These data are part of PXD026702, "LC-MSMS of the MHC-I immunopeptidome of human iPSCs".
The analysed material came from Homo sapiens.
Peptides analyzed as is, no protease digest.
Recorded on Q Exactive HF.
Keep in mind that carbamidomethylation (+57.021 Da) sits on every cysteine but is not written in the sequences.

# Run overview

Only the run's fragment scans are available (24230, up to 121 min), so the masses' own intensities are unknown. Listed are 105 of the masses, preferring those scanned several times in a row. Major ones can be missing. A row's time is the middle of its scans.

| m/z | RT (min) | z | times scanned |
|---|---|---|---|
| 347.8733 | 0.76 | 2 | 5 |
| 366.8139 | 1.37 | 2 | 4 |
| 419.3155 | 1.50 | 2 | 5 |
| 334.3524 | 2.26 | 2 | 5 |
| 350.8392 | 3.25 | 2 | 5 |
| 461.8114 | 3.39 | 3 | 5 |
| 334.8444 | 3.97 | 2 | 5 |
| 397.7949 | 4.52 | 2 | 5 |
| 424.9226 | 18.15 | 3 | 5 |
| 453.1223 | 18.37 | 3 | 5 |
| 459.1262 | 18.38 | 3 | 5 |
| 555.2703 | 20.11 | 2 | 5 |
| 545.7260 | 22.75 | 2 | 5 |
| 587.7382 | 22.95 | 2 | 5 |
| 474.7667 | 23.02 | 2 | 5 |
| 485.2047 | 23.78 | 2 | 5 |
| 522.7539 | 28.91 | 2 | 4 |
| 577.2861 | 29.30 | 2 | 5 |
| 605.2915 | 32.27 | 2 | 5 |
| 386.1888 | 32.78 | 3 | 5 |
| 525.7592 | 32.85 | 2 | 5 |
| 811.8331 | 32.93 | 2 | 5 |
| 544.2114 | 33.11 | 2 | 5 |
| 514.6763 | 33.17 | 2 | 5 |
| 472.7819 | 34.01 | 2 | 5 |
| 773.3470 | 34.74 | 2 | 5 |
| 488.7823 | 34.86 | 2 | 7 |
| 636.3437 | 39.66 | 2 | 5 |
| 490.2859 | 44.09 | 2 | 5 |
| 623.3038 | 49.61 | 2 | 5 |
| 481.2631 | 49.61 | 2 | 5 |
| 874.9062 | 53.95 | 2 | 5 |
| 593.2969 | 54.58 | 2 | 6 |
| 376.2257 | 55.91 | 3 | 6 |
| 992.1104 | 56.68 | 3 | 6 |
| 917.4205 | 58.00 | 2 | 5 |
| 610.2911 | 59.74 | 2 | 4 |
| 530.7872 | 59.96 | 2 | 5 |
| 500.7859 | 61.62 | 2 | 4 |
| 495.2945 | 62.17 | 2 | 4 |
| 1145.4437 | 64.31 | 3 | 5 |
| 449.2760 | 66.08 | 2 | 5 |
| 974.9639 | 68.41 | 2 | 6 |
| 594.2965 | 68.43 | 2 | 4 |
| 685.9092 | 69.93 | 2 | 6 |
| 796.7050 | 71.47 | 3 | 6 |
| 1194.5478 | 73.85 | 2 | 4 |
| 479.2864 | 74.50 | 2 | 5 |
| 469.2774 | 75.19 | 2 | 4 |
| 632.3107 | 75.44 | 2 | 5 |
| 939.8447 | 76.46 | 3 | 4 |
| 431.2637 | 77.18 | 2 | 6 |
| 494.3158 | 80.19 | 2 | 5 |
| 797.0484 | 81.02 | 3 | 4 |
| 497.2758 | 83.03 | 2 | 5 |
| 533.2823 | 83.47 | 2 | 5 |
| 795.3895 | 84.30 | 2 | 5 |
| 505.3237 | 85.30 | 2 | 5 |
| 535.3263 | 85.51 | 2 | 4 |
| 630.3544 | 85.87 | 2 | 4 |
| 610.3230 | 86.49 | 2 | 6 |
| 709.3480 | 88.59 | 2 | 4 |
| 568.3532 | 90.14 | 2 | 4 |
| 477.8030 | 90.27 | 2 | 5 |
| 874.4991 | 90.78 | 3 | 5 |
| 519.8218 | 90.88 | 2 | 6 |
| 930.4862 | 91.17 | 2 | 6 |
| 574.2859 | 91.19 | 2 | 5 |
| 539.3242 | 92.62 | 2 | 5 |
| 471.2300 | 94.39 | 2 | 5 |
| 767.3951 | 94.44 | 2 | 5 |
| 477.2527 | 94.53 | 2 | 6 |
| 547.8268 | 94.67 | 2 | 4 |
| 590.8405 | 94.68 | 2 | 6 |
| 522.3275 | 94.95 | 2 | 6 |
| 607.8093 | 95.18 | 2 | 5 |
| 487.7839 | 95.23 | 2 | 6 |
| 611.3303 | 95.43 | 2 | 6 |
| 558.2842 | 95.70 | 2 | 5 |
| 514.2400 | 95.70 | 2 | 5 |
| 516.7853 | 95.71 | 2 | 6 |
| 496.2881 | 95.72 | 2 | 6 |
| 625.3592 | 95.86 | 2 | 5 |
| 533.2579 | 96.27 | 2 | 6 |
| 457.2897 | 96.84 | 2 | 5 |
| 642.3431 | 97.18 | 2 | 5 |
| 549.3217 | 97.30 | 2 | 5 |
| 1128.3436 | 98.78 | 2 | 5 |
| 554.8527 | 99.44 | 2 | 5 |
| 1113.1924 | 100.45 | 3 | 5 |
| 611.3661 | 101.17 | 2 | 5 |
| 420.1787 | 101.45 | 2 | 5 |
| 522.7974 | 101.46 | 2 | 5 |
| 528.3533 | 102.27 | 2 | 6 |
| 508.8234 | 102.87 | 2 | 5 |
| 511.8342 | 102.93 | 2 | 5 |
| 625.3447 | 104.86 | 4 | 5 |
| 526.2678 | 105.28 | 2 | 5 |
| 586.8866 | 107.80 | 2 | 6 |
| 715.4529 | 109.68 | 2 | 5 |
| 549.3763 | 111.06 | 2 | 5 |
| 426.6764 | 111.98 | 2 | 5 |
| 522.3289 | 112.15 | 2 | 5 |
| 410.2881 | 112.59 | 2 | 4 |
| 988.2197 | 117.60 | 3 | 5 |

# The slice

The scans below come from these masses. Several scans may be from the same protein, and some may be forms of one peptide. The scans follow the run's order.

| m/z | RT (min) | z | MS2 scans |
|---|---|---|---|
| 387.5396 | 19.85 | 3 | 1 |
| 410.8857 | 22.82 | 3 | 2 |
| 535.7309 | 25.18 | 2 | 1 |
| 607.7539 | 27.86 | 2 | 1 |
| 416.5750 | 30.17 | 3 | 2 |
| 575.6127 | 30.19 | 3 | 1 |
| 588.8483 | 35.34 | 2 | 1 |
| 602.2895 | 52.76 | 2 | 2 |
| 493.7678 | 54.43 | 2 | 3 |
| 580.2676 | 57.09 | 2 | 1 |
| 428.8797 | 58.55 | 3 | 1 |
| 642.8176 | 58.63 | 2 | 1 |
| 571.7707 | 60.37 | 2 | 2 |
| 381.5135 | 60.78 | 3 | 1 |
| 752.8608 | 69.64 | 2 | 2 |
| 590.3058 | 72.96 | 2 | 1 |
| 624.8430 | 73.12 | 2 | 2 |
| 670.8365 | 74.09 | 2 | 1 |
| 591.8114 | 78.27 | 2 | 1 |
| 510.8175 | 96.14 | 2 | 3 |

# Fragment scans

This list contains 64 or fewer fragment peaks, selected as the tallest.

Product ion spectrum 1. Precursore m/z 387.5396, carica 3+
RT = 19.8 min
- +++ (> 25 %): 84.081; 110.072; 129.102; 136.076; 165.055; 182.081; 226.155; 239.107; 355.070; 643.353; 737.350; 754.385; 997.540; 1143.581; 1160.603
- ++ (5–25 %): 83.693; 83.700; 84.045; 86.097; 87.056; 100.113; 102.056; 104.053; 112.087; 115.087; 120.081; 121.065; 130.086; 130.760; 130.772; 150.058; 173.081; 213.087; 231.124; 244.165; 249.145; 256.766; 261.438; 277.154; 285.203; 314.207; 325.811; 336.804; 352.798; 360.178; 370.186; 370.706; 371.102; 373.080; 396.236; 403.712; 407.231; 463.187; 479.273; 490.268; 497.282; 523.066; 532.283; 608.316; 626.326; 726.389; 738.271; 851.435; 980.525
Explained peaks:
182.081 → y1
407.231 → y3
285.203 → b2
497.282 → b4
249.145 → b4^2+
626.326 → b5
754.385 → b6
851.435 → b7
490.268 → b8^2+
479.273 → b4-H2O
608.316 → b5-H2O
726.389 → a6
1160.603 → precursor
84.045 → Imm-E-H2O
84.081 → Imm-K-NH3
102.056 → Imm-E
112.087 → Imm-R-NH3
136.076 → Imm-Y
Match: RKPDEQPKY
ID confidence: 0.99
Protein: Sodium channel protein type 8 subunit alpha (SCN8A, Q9UQD0)

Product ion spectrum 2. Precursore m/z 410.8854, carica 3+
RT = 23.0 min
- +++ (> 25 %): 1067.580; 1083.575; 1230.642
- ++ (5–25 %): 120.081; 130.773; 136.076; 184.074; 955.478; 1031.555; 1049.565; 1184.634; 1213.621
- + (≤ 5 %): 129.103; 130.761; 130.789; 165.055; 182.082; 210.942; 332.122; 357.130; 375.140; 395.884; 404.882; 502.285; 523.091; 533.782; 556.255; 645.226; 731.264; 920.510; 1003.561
Explained peaks:
182.082 → y1
556.255 → y4
955.478 → y7
1083.575 → y8
1049.565 → b8
533.782 → y8-NH3^2+
1031.555 → b8-H2O
404.882 → precursor-H2O^3+
1230.642 → precursor
120.081 → Imm-F
136.076 → Imm-Y
Match: FKRKDRMSY
ID confidence: 0.99
Protein: POZ-, AT hook-, and zinc finger-containing protein 1 (PATZ1, Q9HBE1) (or a close relative)

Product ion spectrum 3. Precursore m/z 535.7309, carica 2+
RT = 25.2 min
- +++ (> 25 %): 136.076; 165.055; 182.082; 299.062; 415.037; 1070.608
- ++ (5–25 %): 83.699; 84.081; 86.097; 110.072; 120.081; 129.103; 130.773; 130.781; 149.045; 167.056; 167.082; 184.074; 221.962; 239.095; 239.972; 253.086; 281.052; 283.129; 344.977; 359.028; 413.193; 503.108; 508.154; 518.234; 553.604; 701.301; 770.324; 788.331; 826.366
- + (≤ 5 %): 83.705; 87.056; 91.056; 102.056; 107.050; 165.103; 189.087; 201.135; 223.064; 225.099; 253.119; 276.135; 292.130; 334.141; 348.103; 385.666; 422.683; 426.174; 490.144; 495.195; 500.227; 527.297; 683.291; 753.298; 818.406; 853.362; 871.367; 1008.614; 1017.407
Explained peaks:
182.082 → y1
283.129 → y2
276.135 → b2
413.193 → b3
500.227 → b4
701.301 → b6
788.331 → b7
683.291 → b6-H2O
770.324 → b7-H2O
385.666 → b7-H2O^2+
871.367 → b8-H2O
426.174 → HSSN internal
87.056 → Imm-N
110.072 → Imm-H
120.081 → Imm-F
136.076 → Imm-Y
Match: FQHSSNSTY
ID confidence: 0.99
Protein: Equilibrative nucleoside transporter 3 (SLC29A3, Q9BZD2)

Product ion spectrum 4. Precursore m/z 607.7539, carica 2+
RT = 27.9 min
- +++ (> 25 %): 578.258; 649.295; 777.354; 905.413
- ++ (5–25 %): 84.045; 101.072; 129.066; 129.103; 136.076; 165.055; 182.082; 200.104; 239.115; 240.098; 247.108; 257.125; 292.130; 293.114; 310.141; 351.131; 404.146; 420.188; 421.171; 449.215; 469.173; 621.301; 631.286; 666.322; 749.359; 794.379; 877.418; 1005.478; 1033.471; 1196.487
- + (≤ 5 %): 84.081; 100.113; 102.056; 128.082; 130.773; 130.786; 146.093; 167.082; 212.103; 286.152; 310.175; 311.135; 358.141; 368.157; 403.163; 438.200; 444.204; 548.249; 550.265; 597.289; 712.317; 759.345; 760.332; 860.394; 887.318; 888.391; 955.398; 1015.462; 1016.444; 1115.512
Explained peaks:
182.082 → y1
310.175 → y2
597.289 → y5
712.317 → y6
955.398 → y8
887.318 → b8-H2O
101.072 → a1
84.045 → Imm-E-H2O
84.081 → Imm-K-NH3
102.056 → Imm-E
136.076 → Imm-Y
Match: QMDQDEGTKY
ID confidence: 0.90
Protein: Conserved oligomeric Golgi complex subunit 3 (COG3, Q96JB2)
Probably mixed in: REYEAQQQY (2+), giving b2 286.152, y2 310.141, y3 438.200, b3 449.215, b4 578.258, b5 649.295, b6 777.354, b7 905.413, b8 1033.471

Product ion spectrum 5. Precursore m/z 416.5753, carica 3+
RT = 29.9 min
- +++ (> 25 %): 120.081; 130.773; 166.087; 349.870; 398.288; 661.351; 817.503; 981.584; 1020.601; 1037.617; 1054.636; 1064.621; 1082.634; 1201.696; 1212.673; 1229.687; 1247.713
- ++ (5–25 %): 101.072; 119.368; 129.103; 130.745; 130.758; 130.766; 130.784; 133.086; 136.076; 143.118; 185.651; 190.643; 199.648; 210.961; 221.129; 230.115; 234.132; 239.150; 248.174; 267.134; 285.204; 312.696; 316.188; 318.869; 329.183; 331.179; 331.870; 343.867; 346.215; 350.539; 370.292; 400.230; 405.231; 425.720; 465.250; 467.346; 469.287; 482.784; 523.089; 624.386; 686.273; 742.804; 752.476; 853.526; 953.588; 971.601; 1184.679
Explained peaks:
166.087 → y1
267.134 → y2
425.720 → y7^2+
285.204 → b2
398.288 → b3
199.648 → b3^2+
248.174 → b4^2+
624.386 → b5
312.696 → b5^2+
752.476 → b6
853.526 → b7
981.584 → b8
1082.634 → b9
190.643 → b3-H2O^2+
482.784 → b8-NH3^2+
1064.621 → b9-H2O
370.292 → a3
953.588 → a8
1054.636 → a9
1247.713 → precursor
230.115 → TQ internal
101.072 → Imm-Q
120.081 → Imm-F
Match: RKLPEKTQTF
ID confidence: 0.99
Protein: Integrator complex subunit 14 (INTS14, Q96SY0)

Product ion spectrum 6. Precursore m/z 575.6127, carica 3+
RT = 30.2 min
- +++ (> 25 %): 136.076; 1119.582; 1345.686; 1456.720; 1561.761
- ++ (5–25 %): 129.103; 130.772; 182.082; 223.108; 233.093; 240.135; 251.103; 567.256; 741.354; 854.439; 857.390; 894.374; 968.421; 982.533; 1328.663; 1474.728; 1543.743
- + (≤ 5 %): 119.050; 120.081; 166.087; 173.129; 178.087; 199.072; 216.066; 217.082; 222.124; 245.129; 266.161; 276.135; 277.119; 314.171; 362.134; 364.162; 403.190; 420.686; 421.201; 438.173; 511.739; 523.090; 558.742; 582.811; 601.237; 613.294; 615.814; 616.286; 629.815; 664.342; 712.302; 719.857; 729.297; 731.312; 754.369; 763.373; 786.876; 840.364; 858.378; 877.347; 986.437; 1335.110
Explained peaks:
182.082 → y1
613.294 → y5
741.354 → y6
854.439 → y7
982.533 → y8
1119.582 → y9
1345.686 → y11
1474.728 → y12
1561.761 → y13
251.103 → b2
1456.720 → b12
1543.743 → b13
615.814 → y10-H2O^2+
1328.663 → y11-NH3
664.342 → y11-H2O^2+
233.093 → b2-H2O
362.134 → b3-H2O
719.857 → b12-H2O^2+
763.373 → b13-H2O^2+
223.108 → a2
199.072 → SE-H2O internal
217.082 → SE internal
266.161 → HK internal
364.162 → PEH internal
136.076 → Imm-Y
Match: YSEPEHKLQRTSSY
ID confidence: 0.99
Protein: Pleckstrin homology domain-containing family H member 1 (PLEKHH1, Q9ULM0)

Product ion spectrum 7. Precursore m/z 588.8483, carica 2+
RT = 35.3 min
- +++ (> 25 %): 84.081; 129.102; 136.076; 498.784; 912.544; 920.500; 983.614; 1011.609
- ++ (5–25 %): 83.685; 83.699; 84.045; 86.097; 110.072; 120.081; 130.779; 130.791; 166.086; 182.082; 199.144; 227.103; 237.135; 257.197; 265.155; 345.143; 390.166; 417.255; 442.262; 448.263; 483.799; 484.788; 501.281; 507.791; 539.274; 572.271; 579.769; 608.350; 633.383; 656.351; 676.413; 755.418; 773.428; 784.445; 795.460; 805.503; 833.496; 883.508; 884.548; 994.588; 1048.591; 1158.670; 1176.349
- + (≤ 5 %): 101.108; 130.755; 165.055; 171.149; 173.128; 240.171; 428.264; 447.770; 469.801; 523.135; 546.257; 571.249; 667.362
Explained peaks:
166.086 → y1
265.155 → y2
501.281 → y4
773.428 → y7
920.500 → y8
1048.591 → y9
257.197 → b2
676.413 → b6
912.544 → b8
1011.609 → b9
755.418 → y7-H2O
240.171 → b2-NH3
795.460 → b7-H2O
447.770 → b8-H2O^2+
448.263 → b8-NH3^2+
994.588 → b9-NH3
101.108 → a1
884.548 → a8
983.614 → a9
84.081 → Imm-K-NH3
110.072 → Imm-H
120.081 → Imm-F
Match: KKFSGKHVVF
ID confidence: 0.99
Protein: Small ribosomal subunit protein eS7 (RPS7, P62081)

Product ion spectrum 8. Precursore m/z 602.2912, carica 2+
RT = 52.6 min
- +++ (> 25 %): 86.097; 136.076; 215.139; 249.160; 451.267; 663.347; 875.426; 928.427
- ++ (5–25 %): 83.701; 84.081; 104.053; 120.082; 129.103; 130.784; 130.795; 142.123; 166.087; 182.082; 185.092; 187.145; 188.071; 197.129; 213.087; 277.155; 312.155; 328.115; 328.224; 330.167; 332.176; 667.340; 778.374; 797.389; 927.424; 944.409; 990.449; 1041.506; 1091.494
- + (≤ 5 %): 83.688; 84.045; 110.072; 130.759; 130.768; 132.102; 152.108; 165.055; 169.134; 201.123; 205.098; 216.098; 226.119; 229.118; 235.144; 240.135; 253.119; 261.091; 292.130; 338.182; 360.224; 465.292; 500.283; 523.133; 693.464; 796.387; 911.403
Explained peaks: nothing assigned
Match: unknown

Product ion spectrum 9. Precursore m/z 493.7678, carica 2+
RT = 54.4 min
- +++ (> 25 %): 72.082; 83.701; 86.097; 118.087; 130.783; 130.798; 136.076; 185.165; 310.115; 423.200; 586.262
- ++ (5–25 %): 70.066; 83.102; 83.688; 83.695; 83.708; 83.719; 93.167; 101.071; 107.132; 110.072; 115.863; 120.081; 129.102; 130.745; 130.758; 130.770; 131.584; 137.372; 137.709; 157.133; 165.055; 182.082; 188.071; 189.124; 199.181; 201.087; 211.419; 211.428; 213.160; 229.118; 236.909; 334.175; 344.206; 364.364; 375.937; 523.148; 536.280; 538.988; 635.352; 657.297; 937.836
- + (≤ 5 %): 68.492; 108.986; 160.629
Explained peaks: nothing assigned
Match: none found

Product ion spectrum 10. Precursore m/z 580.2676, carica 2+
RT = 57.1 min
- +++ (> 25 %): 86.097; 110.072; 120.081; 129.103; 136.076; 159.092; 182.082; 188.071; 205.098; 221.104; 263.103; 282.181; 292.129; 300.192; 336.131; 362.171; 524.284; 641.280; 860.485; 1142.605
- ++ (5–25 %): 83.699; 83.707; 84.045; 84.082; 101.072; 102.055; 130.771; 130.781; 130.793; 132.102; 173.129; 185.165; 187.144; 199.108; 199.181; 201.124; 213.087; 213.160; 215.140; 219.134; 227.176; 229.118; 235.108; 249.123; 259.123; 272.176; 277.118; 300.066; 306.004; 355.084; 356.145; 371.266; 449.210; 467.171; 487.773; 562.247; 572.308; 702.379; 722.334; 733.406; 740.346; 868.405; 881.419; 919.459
Explained peaks:
205.098 → y1
292.129 → y2
199.108 → b2
641.280 → b6
740.346 → b7
868.405 → b8
722.334 → b7-H2O
84.045 → Imm-E-H2O
101.072 → Imm-Q
102.055 → Imm-E
159.092 → Imm-W
Match: TPSPEEVQSW
ID confidence: 0.99
Protein: Regulator of G-protein signaling 19 (RGS19, P49795)

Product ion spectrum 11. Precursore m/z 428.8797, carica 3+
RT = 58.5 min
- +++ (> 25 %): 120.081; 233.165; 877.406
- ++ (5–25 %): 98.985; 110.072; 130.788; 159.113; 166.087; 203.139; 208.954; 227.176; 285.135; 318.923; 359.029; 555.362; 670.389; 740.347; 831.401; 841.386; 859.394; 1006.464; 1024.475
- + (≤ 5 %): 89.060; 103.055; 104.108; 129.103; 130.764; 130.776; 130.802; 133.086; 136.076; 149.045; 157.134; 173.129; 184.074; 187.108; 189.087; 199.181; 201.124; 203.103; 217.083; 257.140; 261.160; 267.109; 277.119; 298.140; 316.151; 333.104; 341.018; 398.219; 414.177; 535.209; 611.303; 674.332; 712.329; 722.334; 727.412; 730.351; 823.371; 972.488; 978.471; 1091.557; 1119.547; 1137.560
Explained peaks:
166.087 → y1
611.303 → y5
740.347 → y6
877.406 → y7
1024.475 → y8
1137.560 → y9
261.160 → b2
674.332 → b5
1119.547 → b9
277.119 → y2-H2O
722.334 → y6-H2O
859.394 → y7-H2O
1006.464 → y8-H2O
972.488 → b8-H2O
233.165 → a2
1091.557 → a9
189.087 → TS internal
217.083 → SE internal
257.140 → FH-CO internal
267.109 → HE internal
285.135 → FH internal
398.219 → IFH internal
414.177 → FHE internal
110.072 → Imm-H
120.081 → Imm-F
Match: FIFHEKTSEF
ID confidence: 0.99
Protein: Cationic amino acid transporter 2 (SLC7A2, P52569)

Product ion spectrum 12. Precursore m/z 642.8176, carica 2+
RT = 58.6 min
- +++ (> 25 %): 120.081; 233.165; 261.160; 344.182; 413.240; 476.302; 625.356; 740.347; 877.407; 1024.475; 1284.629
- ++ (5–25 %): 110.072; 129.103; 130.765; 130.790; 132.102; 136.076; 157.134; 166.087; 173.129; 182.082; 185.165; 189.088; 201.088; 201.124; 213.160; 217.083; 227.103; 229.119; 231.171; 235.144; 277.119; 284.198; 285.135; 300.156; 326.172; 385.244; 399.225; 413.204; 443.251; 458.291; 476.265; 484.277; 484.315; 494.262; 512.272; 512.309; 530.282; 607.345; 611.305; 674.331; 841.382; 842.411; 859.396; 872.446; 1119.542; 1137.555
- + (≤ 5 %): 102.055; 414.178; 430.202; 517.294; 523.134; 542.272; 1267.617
The same neutral mass as scan 11, at another charge and at about the same time. The peaks in common include that scan's b5, b9, y1, y5, y6, y7, y8 and y9.
Explained peaks:
166.087 → y1
611.305 → y5
740.347 → y6
877.407 → y7
1024.475 → y8
1137.555 → y9
261.160 → b2
674.331 → b5
1119.542 → b9
277.119 → y2-H2O
859.396 → y7-H2O
430.202 → y7-H2O^2+
233.165 → a2
1284.629 → precursor
414.178 → FHE internal
542.272 → FHEK internal
102.055 → Imm-E
110.072 → Imm-H
120.081 → Imm-F
Match: FIFHEKTSEF
ID confidence: 0.99
Protein: Cationic amino acid transporter 2 (SLC7A2, P52569)

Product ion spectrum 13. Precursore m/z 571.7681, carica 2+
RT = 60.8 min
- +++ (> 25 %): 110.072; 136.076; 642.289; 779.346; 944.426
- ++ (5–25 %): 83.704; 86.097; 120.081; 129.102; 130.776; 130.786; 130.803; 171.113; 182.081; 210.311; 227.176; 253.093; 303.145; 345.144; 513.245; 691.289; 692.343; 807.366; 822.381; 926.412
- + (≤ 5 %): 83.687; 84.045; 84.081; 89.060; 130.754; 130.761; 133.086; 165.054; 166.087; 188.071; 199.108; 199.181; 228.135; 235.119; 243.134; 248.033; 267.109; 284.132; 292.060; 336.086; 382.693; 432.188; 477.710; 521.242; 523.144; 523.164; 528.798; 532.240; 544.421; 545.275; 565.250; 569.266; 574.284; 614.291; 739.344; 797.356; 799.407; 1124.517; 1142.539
Explained peaks:
166.087 → y1
303.145 → y2
432.188 → y3
545.275 → y4
692.343 → y5
807.366 → y6
944.426 → y7
521.242 → y8^2+
199.108 → b2
926.412 → y7-H2O
822.381 → b7-H2O
171.113 → a2
235.119 → PH internal
243.134 → IE internal
253.093 → HD internal
267.109 → EH internal
513.245 → HDFI internal
739.344 → PHDFIE internal
84.045 → Imm-E-H2O
86.097 → Imm-L/I
110.072 → Imm-H
120.081 → Imm-F
Match: TPHDFIEHF
ID confidence: 0.99
Protein: G1/S-specific cyclin-D1 (CCND1, P24385)

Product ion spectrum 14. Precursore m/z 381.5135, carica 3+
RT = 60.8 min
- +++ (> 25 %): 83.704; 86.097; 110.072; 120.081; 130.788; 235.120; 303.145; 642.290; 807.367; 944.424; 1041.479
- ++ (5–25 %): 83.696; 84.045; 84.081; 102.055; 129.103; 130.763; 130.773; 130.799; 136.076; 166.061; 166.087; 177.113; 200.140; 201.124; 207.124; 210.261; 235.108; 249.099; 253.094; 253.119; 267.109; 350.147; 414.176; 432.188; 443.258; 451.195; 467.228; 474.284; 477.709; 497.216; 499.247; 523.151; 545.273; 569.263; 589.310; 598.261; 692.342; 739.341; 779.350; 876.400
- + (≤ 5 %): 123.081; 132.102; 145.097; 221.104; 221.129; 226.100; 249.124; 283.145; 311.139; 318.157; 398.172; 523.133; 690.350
The same neutral mass as scan 13, at another charge and at about the same time. Recurring here: scan 13's y1, y2, y3, y4, y5, y6 and y7.
Explained peaks:
166.087 → y1
303.145 → y2
432.188 → y3
545.273 → y4
692.342 → y5
807.367 → y6
944.424 → y7
1041.479 → y8
451.195 → b4
226.100 → b4^2+
598.261 → b5
414.176 → y3-H2O
318.157 → b3-H2O
207.124 → PH-CO internal
235.120 → PH internal
249.099 → EH-H2O internal
253.094 → HD internal
267.109 → EH internal
350.147 → PHD internal
497.216 → PHDF internal
739.341 → PHDFIE internal
84.045 → Imm-E-H2O
86.097 → Imm-L/I
102.055 → Imm-E
110.072 → Imm-H
120.081 → Imm-F
Match: TPHDFIEHF
ID confidence: 0.99
Protein: G1/S-specific cyclin-D1 (CCND1, P24385)

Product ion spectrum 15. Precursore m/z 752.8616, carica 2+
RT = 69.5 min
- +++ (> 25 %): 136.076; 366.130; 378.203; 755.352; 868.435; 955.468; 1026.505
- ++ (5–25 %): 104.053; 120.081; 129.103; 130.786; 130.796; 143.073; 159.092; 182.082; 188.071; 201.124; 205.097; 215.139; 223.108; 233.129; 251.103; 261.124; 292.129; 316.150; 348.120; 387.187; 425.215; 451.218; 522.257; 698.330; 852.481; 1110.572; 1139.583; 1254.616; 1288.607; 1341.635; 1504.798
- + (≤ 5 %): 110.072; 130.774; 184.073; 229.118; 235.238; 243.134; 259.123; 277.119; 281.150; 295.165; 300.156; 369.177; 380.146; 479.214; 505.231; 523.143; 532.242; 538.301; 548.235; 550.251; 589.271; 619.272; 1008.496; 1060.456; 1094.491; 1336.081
Explained peaks:
182.082 → y1
425.215 → y3
538.301 → y4
698.330 → y5
755.352 → y6
868.435 → y7
955.468 → y8
1026.505 → y9
1139.583 → y10
1254.616 → y11
251.103 → b2
366.130 → b3
479.214 → b4
550.251 → b5
369.177 → y6-H2O^2+
1008.496 → y9-H2O
348.120 → b3-H2O
532.242 → b5-H2O
619.272 → b6-H2O
223.108 → a2
451.218 → a4
522.257 → a5
201.124 → SL internal
229.118 → DL internal
300.156 → DLA internal
316.150 → SDL internal
387.187 → SDLA internal
136.076 → Imm-Y
Match: YSDLASLGCISRY
ID confidence: 0.99
Protein: Protein transport protein Sec24A (SEC24A, O95486)

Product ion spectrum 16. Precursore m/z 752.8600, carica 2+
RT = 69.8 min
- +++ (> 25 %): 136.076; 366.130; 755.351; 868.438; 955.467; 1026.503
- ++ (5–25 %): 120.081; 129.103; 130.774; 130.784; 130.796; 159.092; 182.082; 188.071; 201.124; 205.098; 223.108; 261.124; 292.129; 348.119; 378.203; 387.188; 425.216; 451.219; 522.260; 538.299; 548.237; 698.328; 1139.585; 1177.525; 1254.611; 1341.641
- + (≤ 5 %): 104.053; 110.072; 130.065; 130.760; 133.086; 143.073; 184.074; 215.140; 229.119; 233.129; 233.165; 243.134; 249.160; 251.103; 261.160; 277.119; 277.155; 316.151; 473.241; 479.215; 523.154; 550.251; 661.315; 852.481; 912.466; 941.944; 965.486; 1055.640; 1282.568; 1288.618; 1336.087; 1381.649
The same precursor as scan 15 and at about the same time. Shared peaks include scan 15's y4, y5, y6, y7, y8, y9, y10 and y11.
Explained peaks:
182.082 → y1
425.216 → y3
538.299 → y4
698.328 → y5
755.351 → y6
868.438 → y7
955.467 → y8
1026.503 → y9
1139.585 → y10
1254.611 → y11
1341.641 → y12
251.103 → b2
366.130 → b3
479.215 → b4
550.251 → b5
348.119 → b3-H2O
223.108 → a2
451.219 → a4
522.260 → a5
201.124 → SL internal
229.119 → DL internal
316.151 → SDL internal
387.188 → SDLA internal
136.076 → Imm-Y
Match: YSDLASLGCISRY
ID confidence: 0.99
Protein: Protein transport protein Sec24A (SEC24A, O95486)

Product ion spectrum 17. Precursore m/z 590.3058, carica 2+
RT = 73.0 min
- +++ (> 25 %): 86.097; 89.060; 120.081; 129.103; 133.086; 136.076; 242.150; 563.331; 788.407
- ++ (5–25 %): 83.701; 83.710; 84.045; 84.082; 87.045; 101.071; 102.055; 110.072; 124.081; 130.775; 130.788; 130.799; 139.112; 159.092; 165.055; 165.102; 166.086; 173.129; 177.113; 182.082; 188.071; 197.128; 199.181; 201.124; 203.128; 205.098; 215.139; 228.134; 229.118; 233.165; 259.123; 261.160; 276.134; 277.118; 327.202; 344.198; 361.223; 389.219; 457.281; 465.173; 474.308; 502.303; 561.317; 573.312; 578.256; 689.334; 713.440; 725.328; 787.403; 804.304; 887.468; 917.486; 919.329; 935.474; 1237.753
Explained peaks: nothing assigned
Match: not identified

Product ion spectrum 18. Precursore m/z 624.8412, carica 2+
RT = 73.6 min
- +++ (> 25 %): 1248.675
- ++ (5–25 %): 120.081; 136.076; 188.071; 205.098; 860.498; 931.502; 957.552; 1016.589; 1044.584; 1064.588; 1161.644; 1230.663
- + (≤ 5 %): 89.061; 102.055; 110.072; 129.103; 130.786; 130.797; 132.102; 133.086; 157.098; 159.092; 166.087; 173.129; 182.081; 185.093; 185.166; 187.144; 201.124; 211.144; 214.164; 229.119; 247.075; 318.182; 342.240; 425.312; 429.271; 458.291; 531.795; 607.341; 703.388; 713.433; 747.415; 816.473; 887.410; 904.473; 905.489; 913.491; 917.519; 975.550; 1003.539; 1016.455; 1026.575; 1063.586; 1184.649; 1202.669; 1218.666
Explained peaks:
205.098 → y1
318.182 → y2
917.519 → y7
1064.588 → y8
1161.644 → y9
185.093 → b2
703.388 → b6
816.473 → b7
931.502 → b8
1044.584 → b9
913.491 → b8-H2O
1026.575 → b9-H2O
157.098 → a2
1016.589 → a9
1248.675 → precursor
120.081 → Imm-F
159.092 → Imm-W
Match: SPFSRKLDLW
ID confidence: 0.99
Protein: Neuroepithelial cell-transforming gene 1 protein (NET1, Q7Z628) (or a close relative)

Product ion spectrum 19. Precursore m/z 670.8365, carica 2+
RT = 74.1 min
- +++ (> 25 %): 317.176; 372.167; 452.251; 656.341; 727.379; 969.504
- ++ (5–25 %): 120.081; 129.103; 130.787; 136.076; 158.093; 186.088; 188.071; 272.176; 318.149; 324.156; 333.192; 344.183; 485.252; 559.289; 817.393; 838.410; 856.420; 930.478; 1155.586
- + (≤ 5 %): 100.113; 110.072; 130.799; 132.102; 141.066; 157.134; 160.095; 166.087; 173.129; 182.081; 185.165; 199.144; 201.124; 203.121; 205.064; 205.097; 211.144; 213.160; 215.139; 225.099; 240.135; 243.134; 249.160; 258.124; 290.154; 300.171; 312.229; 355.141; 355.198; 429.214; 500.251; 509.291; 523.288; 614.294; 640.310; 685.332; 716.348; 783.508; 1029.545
Explained peaks:
205.097 → y1
333.192 → y2
559.289 → y4
656.341 → y5
727.379 → y6
856.420 → y7
969.504 → y8
1155.586 → y9
186.088 → b2
372.167 → b3
485.252 → b4
614.294 → b5
685.332 → b6
838.410 → y7-H2O
355.141 → b3-NH3
158.093 → a2
215.139 → LE-CO internal
243.134 → LE internal
258.124 → AW internal
272.176 → WL-CO internal
300.171 → WL internal
324.156 → PPE internal
355.198 → PEK internal
429.214 → WLE internal
452.251 → PPEK internal
500.251 → AWLE internal
Match: NAWLEAPPEKW
ID confidence: 0.99
Protein: Eukaryotic translation initiation factor 2-alpha kinase 3 (EIF2AK3, Q9NZJ5)

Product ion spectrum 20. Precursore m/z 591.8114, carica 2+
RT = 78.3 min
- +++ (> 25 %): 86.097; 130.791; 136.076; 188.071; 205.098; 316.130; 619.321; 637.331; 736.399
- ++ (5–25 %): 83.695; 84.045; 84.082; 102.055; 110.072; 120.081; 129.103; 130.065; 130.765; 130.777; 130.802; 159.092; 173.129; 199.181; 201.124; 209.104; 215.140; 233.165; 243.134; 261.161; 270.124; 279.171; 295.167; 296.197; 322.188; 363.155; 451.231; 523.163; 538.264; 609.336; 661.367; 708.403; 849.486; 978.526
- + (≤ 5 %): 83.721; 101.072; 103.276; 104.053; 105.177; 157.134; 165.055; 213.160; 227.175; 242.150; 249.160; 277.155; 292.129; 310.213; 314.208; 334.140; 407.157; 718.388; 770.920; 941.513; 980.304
Explained peaks:
205.098 → y1
334.140 → y2
209.104 → b2
322.188 → b3
451.231 → b4
538.264 → b5
637.331 → b6
736.399 → b7
849.486 → b8
978.526 → b9
316.130 → y2-H2O
619.321 → b6-H2O
718.388 → b7-H2O
609.336 → a6
708.403 → a7
213.160 → VI internal
215.140 → IE-CO internal
243.134 → IE internal
84.045 → Imm-E-H2O
86.097 → Imm-L/I
102.055 → Imm-E
110.072 → Imm-H
159.092 → Imm-W
Match: HAIESVVIEW
ID confidence: 0.99
Protein: Dynein axonemal heavy chain 11 (DNAH11, Q96DT5)

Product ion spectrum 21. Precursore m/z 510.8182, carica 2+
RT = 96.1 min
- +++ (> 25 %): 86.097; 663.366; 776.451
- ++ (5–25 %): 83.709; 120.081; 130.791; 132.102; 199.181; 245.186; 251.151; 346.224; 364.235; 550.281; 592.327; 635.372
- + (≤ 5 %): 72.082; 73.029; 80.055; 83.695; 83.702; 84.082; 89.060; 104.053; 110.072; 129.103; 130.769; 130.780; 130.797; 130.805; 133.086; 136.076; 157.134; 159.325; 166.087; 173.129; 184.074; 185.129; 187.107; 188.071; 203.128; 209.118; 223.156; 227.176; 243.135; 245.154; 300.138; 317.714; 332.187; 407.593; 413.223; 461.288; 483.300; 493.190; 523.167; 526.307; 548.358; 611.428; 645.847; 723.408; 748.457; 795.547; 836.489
Explained peaks:
132.102 → y1
245.186 → y2
251.151 → b2
364.235 → b3
461.288 → b4
592.327 → b5
663.366 → b6
332.187 → b6^2+
776.451 → b7
227.176 → y2-H2O
346.224 → b3-H2O
223.156 → a2
635.372 → a6
748.457 → a7
157.134 → AI-CO internal
185.129 → AI internal
300.138 → PMA internal
413.223 → IPMA internal
526.307 → PMAIL internal
86.097 → Imm-L/I
104.053 → Imm-M
110.072 → Imm-H
Match: HLIPMAILL
ID confidence: 0.99
Protein: Protein TALPID3 (KIAA0586, Q9BVV6)

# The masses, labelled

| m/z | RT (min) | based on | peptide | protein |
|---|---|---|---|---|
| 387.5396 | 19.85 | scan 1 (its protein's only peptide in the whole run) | RKPDEQPKY | SCN8A (rests on one peptide) |
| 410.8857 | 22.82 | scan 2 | FKRKDRMSY | PATZ1 (or a close relative) |
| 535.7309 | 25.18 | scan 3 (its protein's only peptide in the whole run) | FQHSSNSTY | SLC29A3 (rests on one peptide) |
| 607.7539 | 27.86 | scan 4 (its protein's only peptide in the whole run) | QMDQDEGTKY | COG3 (rests on one peptide) |
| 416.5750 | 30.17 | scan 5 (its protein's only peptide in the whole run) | RKLPEKTQTF | INTS14 (rests on one peptide) |
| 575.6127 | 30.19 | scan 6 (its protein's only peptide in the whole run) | YSEPEHKLQRTSSY | PLEKHH1 (rests on one peptide) |
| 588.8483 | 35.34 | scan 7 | KKFSGKHVVF | RPS7 |
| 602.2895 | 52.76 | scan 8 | unassigned | - |
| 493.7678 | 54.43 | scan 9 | unassigned | - |
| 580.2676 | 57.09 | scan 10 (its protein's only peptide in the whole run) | TPSPEEVQSW | RGS19 (rests on one peptide) |
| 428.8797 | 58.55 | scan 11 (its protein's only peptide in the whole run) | FIFHEKTSEF | SLC7A2 (rests on one peptide) |
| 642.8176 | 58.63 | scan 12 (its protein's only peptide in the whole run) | FIFHEKTSEF | SLC7A2 (rests on one peptide) |
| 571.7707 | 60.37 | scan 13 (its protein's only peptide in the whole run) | TPHDFIEHF | CCND1 (rests on one peptide) |
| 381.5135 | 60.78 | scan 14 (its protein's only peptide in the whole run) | TPHDFIEHF | CCND1 (rests on one peptide) |
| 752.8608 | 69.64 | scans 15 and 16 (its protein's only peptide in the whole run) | YSDLASLGCISRY | SEC24A (rests on one peptide) |
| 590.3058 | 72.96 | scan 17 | unassigned | - |
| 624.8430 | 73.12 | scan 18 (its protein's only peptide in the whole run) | SPFSRKLDLW | NET1 (or a close relative) (rests on one peptide) |
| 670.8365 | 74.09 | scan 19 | NAWLEAPPEKW | EIF2AK3 |
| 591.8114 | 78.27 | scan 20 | HAIESVVIEW | DNAH11 |
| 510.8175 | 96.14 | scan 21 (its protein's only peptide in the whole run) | HLIPMAILL | KIAA0586 (rests on one peptide) |